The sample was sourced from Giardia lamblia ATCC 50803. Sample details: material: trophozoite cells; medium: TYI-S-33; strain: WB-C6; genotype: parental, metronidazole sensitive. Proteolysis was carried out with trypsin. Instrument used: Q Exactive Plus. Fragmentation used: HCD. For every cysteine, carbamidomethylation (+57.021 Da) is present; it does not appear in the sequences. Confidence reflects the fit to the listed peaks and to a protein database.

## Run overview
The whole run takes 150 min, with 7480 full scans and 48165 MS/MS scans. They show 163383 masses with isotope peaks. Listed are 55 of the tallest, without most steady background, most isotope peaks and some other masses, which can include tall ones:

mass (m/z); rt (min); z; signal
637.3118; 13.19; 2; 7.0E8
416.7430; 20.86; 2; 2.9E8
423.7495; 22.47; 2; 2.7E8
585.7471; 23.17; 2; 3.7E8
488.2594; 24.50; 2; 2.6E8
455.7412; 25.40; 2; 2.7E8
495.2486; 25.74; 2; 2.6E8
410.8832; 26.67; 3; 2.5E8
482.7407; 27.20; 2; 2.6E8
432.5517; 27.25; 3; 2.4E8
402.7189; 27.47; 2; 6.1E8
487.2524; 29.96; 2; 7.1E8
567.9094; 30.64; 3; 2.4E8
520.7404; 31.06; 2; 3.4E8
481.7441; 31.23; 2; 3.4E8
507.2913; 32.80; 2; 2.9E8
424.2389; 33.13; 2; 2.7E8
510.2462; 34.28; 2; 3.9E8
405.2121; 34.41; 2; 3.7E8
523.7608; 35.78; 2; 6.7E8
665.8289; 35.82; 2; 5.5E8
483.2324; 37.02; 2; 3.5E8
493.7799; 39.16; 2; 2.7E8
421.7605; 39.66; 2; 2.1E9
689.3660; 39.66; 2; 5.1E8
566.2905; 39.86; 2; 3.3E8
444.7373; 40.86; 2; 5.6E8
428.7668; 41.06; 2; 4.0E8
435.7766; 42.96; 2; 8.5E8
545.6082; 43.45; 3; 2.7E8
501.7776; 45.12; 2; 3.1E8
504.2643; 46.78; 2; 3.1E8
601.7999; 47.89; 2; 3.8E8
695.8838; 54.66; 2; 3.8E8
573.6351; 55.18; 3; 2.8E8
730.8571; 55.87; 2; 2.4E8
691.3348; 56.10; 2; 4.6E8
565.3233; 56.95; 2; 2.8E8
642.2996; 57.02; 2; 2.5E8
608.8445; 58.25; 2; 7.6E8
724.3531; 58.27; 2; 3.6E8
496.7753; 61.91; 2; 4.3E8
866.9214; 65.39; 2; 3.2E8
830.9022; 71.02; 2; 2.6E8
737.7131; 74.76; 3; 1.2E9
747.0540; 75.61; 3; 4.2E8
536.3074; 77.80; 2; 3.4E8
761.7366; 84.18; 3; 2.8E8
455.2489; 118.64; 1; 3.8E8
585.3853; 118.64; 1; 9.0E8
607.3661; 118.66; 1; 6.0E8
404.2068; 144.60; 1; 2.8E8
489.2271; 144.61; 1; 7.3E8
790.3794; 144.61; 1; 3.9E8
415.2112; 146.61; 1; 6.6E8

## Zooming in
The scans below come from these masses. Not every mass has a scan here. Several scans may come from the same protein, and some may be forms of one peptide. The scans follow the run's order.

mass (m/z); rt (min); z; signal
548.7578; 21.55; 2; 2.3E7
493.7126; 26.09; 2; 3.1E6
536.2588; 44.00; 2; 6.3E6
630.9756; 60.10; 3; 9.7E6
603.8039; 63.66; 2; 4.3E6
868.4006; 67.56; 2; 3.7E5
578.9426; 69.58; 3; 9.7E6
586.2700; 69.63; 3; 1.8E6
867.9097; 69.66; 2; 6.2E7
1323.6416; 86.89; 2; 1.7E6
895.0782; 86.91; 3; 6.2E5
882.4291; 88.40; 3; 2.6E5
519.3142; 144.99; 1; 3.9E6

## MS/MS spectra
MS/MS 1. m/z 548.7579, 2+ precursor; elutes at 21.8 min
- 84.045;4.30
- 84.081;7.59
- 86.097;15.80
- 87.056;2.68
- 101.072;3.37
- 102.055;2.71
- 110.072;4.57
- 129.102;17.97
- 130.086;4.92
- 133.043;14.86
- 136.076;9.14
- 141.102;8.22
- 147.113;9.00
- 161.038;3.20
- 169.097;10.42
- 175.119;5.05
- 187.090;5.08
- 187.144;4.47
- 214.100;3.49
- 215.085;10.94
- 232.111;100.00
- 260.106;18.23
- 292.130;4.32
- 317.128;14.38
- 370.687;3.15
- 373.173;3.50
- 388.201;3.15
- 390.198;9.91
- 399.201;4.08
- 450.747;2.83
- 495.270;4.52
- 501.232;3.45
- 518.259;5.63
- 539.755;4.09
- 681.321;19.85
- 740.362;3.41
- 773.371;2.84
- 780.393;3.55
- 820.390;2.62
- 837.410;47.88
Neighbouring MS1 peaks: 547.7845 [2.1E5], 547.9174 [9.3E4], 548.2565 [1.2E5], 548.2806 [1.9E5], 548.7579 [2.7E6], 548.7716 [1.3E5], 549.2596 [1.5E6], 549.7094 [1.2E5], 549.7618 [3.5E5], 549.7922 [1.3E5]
Labelled peaks: E-H2O immonium (84.045); K-NH3 immonium (84.081); N immonium (87.056); Q immonium (101.072); E immonium (102.055); y1-H2O+ (129.102); y1-NH3+ (130.086); a1+ (133.043); Y immonium (136.076); y1+ (147.113); a2+ (232.111); b2+ (260.106); internal-YQ (292.130); b3+ (317.128); y3-NH3+ (373.173); y3+ (390.198); y4-NH3+ (501.232); y4+ (518.259); parent-H2O++ (539.755); y5+ (681.321); y6+ (780.393); y7-NH3+ (820.390); y7+ (837.410)
Candidates, best first:
- CVGVYQNEK - secure
From: Cytosolic heat shock protein 70 (GL50803_0088765, A8BCR6)

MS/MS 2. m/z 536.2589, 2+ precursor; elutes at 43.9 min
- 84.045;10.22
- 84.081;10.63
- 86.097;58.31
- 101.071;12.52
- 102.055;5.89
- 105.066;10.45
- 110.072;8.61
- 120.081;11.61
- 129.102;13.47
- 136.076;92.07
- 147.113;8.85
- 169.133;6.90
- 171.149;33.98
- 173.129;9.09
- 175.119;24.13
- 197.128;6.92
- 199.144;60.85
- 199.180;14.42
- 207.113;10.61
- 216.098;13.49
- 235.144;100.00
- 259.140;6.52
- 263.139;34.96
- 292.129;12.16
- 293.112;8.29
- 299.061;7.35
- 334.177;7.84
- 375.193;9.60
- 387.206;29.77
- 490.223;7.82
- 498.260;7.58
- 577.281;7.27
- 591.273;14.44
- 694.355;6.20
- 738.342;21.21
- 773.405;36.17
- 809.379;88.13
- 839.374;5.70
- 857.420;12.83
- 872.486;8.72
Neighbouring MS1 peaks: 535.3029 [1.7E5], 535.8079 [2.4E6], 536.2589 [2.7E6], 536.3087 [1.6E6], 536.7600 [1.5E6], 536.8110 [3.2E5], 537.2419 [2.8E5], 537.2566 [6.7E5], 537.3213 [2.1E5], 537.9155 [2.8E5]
Labelled peaks: E-H2O immonium (84.045); E immonium (102.055); F immonium (120.081); Y immonium (136.076); y1+ (175.119); a2+ (235.144); b2+ (263.139); b3+ (334.177); y4+ (490.223); y5+ (591.273); y6+ (738.342); y7+ (809.379)
Candidates, best first:
- YVAFTDAER - secure
From: Cytosolic heat shock protein 70 (GL50803_0088765, A8BCR6)

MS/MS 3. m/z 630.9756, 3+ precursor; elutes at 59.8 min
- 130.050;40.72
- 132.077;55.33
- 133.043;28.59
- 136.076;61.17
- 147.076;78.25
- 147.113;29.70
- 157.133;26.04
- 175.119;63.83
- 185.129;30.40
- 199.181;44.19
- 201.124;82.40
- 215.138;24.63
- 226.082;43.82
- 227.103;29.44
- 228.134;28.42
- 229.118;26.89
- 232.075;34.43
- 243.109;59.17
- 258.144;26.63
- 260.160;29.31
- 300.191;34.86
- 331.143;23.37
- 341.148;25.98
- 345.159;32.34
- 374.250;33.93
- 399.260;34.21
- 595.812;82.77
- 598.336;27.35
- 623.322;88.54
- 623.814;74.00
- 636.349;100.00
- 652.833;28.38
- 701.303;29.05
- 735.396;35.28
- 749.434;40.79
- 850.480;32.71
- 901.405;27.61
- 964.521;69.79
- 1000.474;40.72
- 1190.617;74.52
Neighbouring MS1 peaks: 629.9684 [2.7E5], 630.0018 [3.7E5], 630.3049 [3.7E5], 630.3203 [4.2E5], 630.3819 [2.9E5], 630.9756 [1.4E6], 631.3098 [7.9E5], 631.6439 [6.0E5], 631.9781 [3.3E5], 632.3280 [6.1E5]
Labelled peaks: C(cam) immonium (133.043); y1+ (175.119); b2-NH3+ (226.082); b2+ (243.109); internal-NPE (341.148); internal-CAL (345.159); y3+ (374.250); y10++ (595.812); y5+ (636.349); y11++ (652.833); b6+ (701.303); y6+ (749.434); y7+ (850.480); y8+ (964.521); y10+ (1190.617)
Candidates, best first:
- NQCALNPENTIFDAKR - secure
From: Cytosolic heat shock protein 70 (GL50803_0088765, A8BCR6)

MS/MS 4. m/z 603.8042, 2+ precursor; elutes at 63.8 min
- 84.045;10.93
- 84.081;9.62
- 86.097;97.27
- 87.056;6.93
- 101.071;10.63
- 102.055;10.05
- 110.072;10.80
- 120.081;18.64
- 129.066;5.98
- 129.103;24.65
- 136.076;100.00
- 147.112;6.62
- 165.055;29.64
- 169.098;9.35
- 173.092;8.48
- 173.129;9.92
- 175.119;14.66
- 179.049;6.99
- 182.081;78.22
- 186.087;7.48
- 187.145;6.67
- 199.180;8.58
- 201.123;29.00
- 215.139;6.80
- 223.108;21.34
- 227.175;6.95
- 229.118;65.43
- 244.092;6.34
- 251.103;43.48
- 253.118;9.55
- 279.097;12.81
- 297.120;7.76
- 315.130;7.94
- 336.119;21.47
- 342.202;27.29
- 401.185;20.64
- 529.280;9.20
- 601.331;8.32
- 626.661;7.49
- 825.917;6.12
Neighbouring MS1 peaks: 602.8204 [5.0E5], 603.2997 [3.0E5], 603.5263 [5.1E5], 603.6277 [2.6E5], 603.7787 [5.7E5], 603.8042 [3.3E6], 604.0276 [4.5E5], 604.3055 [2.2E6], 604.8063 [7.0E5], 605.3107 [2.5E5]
Labelled peaks: E-H2O immonium (84.045); L/I immonium (86.097); N immonium (87.056); Q immonium (101.071); E immonium (102.055); internal-GA (129.066); Y immonium (136.076); y1+ (182.081); internal-AN (186.087); internal-II-CO (199.180); a2+ (201.123); internal-II (227.175); b2+ (229.118); internal-NE (244.092); y2+ (253.118); internal-ANE-H2O (297.120); internal-ANE (315.130); b3+ (342.202)
Candidates, best first:
- VEIIANEQGAY - uncertain
From: Cytosolic heat shock protein 70 (GL50803_0088765, A8BCR6), if the peptide is right

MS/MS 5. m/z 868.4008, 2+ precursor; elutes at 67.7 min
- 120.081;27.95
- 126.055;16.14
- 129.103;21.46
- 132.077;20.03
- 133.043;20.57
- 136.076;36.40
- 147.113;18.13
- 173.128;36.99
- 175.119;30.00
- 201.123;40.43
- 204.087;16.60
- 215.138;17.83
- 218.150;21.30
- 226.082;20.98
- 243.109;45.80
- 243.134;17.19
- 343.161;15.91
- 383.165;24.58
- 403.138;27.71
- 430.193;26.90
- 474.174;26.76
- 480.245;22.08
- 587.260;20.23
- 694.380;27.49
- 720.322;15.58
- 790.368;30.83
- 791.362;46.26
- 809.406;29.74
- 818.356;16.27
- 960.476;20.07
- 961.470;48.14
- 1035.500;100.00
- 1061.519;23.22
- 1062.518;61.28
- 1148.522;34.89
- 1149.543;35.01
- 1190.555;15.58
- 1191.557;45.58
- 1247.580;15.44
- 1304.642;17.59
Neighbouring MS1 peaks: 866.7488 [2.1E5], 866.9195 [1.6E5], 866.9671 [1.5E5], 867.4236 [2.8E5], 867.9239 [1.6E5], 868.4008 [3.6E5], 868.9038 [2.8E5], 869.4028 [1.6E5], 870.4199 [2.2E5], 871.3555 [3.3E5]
Against scan 3, this peptide measures about 155.12 Da lighter. Recurring here: scan 3's b2+. Moved by the same mass: scan 3's y8+ to 809.406 (y7+ here), y10+ to 1035.500 (y9+ here).
Labelled peaks: F immonium (120.081); y1-H2O+ (129.103); C(cam) immonium (133.043); y1+ (147.113); y2-NH3+ (201.123); internal-TI (215.138); y2+ (218.150); b2-NH3+ (226.082); b2+ (243.109); b3+ (403.138); b4+ (474.174); y4+ (480.245); b5+ (587.260); y6+ (694.380); y7+ (809.406); y9+ (1035.500); y10+ (1149.543)
Candidates, best first:
- NQCALNPEN(+0.98)TIFDAK - secure
From: Cytosolic heat shock protein 70 (GL50803_0088765, A8BCR6)

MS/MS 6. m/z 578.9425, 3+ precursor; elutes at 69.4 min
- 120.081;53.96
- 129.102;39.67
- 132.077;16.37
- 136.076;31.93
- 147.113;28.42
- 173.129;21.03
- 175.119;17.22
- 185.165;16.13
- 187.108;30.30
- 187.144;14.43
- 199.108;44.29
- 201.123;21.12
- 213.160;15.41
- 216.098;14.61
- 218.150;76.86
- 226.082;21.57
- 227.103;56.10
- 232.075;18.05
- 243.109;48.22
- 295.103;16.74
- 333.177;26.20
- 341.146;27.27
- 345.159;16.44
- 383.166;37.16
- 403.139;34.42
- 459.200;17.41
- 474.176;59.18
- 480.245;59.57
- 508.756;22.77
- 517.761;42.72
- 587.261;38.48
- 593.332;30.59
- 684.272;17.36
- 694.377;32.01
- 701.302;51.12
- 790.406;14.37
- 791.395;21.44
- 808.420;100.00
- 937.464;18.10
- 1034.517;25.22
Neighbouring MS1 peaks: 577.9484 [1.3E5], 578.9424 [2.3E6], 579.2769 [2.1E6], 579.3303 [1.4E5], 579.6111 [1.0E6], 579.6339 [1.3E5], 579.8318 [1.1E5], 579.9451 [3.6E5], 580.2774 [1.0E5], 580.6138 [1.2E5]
Compared with scan 5, this peptide measures about 0.98 Da lighter. Shared peaks include scan 5's b2+, b3+, b4+, b5+, y1+, y2+, y4+ and y6+. Shifted by that mass: that scan's y7+ to 808.420, y9+ to 1034.517.
Labelled peaks: F immonium (120.081); y1-H2O+ (129.102); y1+ (147.113); internal-PE-CO (199.108); y2-NH3+ (201.123); internal-NT (216.098); y2+ (218.150); b2-NH3+ (226.082); internal-PE (227.103); internal-CA (232.075); b2+ (243.109); y3+ (333.177); internal-NPE (341.146); internal-CAL (345.159); b3+ (403.139); internal-CALN (459.200); b4+ (474.176); y4+ (480.245); y9-H2O++ (508.756); y9++ (517.761); b5+ (587.261); y5+ (593.332); b6-NH3+ (684.272); y6+ (694.377); b6+ (701.302); y7-H2O+ (790.406); y7-NH3+ (791.395); y7+ (808.420); y8+ (937.464); y9+ (1034.517)
Candidates, best first:
- NQCALNPENTIFDAK - secure
From: Cytosolic heat shock protein 70 (GL50803_0088765, A8BCR6)

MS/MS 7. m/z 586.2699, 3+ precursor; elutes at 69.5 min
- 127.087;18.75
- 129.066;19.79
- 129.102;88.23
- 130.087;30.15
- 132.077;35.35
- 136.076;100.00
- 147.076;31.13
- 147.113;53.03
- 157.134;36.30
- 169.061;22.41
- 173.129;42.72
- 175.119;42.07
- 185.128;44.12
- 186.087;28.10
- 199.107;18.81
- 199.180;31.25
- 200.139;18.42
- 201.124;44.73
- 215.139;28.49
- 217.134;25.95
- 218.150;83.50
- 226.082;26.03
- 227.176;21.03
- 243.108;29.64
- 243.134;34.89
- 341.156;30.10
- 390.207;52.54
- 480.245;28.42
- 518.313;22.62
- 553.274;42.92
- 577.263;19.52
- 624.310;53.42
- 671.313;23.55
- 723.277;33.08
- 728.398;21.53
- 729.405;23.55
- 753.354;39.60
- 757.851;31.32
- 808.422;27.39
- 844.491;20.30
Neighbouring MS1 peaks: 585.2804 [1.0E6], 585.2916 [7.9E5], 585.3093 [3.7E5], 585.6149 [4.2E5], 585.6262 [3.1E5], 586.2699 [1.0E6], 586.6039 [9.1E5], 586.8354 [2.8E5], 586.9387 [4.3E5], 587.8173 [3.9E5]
Labelled peaks: y1-H2O+ (129.102); y1-NH3+ (130.087); y1+ (147.113); y2-H2O+ (200.139); y2-NH3+ (201.124); y2+ (218.150); b2-NH3+ (226.082); b2+ (243.108); y4+ (480.245); y10-NH3++ (577.263); y13++ (757.851); y7+ (808.422)
Candidates, best first:
- NQCALNPENTIFDAK and a sodium ion in place of a proton (+21.982 Da), position not fixed by the fragments - uncertain
From: Cytosolic heat shock protein 70 (GL50803_0088765, A8BCR6), if the peptide is right

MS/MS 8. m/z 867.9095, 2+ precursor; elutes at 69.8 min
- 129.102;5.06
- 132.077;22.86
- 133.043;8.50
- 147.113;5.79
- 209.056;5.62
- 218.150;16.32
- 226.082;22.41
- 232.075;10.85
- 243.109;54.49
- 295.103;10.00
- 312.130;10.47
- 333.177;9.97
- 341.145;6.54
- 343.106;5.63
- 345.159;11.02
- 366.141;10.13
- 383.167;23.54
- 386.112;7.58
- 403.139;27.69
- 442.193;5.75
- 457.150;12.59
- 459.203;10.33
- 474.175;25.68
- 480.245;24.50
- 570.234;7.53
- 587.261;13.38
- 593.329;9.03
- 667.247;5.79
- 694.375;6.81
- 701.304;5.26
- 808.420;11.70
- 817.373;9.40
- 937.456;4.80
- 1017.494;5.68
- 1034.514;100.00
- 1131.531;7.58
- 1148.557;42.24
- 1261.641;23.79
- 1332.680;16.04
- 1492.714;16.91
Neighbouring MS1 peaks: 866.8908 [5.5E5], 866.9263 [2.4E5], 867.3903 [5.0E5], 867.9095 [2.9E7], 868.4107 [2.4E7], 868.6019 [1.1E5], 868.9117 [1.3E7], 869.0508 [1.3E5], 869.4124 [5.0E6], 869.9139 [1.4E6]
The same neutral mass as scan 6, at another charge and at about the same time. Shared peaks include that scan's y2+, y3+, y4+, y5+, y6+, y7+, y8+ and y9+.
Labelled peaks: y1-H2O+ (129.102); C(cam) immonium (133.043); y1+ (147.113); y2+ (218.150); b2-NH3+ (226.082); internal-CA (232.075); b2+ (243.109); y3+ (333.177); internal-NPE (341.145); internal-CAL (345.159); b3-NH3+ (386.112); b3+ (403.139); internal-PENT (442.193); b4-NH3+ (457.150); internal-CALN (459.203); b4+ (474.175); y4+ (480.245); b5-NH3+ (570.234); b5+ (587.261); y5+ (593.329); y6+ (694.375); b6+ (701.304); y7+ (808.420); y8+ (937.456); y9-NH3+ (1017.494); y9+ (1034.514); y10-NH3+ (1131.531); y10+ (1148.557); y11+ (1261.641); y12+ (1332.680); y13+ (1492.714)
Candidates, best first:
- NQCALNPENTIFDAK - secure
From: Cytosolic heat shock protein 70 (GL50803_0088765, A8BCR6)

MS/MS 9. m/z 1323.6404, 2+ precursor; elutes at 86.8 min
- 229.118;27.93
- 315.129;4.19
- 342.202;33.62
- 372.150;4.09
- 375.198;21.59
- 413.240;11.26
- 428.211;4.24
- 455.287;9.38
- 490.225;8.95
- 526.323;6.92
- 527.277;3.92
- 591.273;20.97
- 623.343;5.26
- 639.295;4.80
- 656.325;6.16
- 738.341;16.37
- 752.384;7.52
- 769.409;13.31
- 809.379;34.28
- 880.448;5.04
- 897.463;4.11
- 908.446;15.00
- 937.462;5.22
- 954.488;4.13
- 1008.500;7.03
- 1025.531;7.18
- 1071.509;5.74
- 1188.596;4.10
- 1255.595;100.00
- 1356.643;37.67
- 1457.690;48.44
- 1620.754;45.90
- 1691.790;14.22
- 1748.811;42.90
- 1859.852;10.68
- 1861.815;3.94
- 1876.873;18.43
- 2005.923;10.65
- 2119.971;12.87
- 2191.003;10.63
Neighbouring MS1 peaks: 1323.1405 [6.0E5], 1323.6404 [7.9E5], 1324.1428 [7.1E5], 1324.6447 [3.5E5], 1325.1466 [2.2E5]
Labelled peaks: b2+ (229.118); internal-ANE (315.129); b3+ (342.202); internal-NEQ (372.150); y3+ (375.198); internal-IANE (428.211); b4+ (455.287); y4+ (490.225); b5+ (526.323); y5+ (591.273); b6-NH3+ (623.343); y6+ (738.341); b7-NH3+ (752.384); b7+ (769.409); y7+ (809.379); b8-NH3+ (880.448); b8+ (897.463); y8+ (908.446); b9-NH3+ (937.462); b9+ (954.488); b10-NH3+ (1008.500); b10+ (1025.531); y9+ (1071.509); b11+ (1188.596); y11+ (1255.595); y12+ (1356.643); y13+ (1457.690); y14+ (1620.754); y15+ (1691.790); y16+ (1748.811); y17-NH3+ (1859.852); y17+ (1876.873); y18+ (2005.923); y19+ (2119.971); y20+ (2191.003)
Candidates, best first:
- VEIIANEQGAYTTPSYVAFTDAER isolated at M+1 - secure
From: Cytosolic heat shock protein 70 (GL50803_0088765, A8BCR6)

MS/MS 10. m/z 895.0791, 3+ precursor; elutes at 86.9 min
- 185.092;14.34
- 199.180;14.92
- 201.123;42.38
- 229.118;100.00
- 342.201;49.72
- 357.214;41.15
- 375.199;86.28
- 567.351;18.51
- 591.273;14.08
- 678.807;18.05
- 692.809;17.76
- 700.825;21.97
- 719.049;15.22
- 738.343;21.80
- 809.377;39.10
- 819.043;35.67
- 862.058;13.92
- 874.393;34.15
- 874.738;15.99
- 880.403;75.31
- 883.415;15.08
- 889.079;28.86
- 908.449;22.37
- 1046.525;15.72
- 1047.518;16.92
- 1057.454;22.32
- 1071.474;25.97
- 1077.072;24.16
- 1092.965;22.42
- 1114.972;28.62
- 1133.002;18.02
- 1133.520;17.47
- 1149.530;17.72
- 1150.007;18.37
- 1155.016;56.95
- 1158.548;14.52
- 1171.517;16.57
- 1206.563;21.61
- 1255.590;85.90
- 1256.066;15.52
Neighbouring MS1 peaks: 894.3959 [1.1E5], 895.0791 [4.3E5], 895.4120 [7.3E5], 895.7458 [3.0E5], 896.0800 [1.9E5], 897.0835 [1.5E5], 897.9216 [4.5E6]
Labelled peaks: internal-PS (185.092); a2+ (201.123); b2+ (229.118); b3+ (342.201); y3+ (375.199); y5+ (591.273); y6+ (738.343); y7+ (809.377); y22+++ (819.043); y23+++ (862.058); parent-H2O+++ (889.079); y8+ (908.449); y20++ (1114.972); y10+ (1158.548); y21++ (1171.517); y11+ (1255.590)
Candidates, best first:
- VEIIANEQGAYTTPSYVAFTDAER with a calcium ion in place of two protons (+37.947 Da); the site is not settled - uncertain
From: Cytosolic heat shock protein 70 (GL50803_0088765, A8BCR6), if the peptide is right

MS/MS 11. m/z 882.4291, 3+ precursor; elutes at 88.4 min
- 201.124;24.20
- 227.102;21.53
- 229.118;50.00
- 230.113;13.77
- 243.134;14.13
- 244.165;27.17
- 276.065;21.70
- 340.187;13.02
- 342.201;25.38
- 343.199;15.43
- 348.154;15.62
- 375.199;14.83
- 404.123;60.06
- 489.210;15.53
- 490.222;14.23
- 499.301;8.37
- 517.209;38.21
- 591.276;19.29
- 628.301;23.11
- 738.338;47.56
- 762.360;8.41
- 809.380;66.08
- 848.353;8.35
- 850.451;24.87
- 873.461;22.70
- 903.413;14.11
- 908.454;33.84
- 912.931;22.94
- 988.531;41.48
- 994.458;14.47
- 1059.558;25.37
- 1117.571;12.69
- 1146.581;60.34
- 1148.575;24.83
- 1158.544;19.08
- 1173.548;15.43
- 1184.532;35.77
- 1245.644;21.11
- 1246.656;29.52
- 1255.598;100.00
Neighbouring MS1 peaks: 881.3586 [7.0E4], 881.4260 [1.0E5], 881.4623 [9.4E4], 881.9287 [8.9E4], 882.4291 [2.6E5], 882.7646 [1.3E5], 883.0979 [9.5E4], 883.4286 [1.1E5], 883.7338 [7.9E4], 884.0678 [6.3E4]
Relative to scan 2, this peptide measures about 1573.76 Da heavier. Shared peaks include that scan's y4+, y5+, y6+ and y7+.
Labelled peaks: a2+ (201.124); b2+ (229.118); internal-EI (243.134); b3+ (342.201); internal-PSY (348.154); y3+ (375.199); y4+ (490.222); y5+ (591.276); y11++ (628.301); y6+ (738.338); y7+ (809.380); y8+ (908.454); y18-H2O++ (994.458); y10+ (1158.544); y11+ (1255.598)
Candidates, best first:
- VEIIANEQGAYTTPSYVAFTDAER - probable
From: Cytosolic heat shock protein 70 (GL50803_0088765, A8BCR6)

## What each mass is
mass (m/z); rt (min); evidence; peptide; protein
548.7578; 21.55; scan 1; CVGVYQNEK; Cytosolic heat shock protein 70 (A8BCR6)
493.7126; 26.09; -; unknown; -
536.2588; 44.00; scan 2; YVAFTDAER; Cytosolic heat shock protein 70 (A8BCR6)
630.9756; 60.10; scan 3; NQCALNPENTIFDAKR; Cytosolic heat shock protein 70 (A8BCR6)
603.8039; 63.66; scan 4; VEIIANEQGAY (uncertain); Cytosolic heat shock protein 70 (A8BCR6), if the peptide is right
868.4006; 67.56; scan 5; NQCALNPEN(+0.98)TIFDAK; Cytosolic heat shock protein 70 (A8BCR6)
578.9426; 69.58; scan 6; NQCALNPENTIFDAK; Cytosolic heat shock protein 70 (A8BCR6)
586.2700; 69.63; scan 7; NQCALNPENTIFDAK + a sodium ion in place of a proton (+21.982 Da) (site open) (only a guess); Cytosolic heat shock protein 70 (A8BCR6), if the peptide is right
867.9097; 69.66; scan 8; NQCALNPENTIFDAK; Cytosolic heat shock protein 70 (A8BCR6)
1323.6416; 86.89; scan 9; VEIIANEQGAYTTPSYVAFTDAER isolated at M+1; Cytosolic heat shock protein 70 (A8BCR6)
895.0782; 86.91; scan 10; VEIIANEQGAYTTPSYVAFTDAER plus a calcium ion in place of two protons (+37.947 Da), site not determined (only a guess); Cytosolic heat shock protein 70 (A8BCR6), if the peptide is right
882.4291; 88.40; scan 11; VEIIANEQGAYTTPSYVAFTDAER; Cytosolic heat shock protein 70 (A8BCR6)
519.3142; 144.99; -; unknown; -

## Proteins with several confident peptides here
- Scans 1, 2, 3, 5, 6, 8, 9 and 11: 5 peptides of Cytosolic heat shock protein 70 (GL50803_0088765, A8BCR6). These scans cover residues 17-49 and 57-72 of its 664 residues. Scans 4, 7 and 10 may belong here too.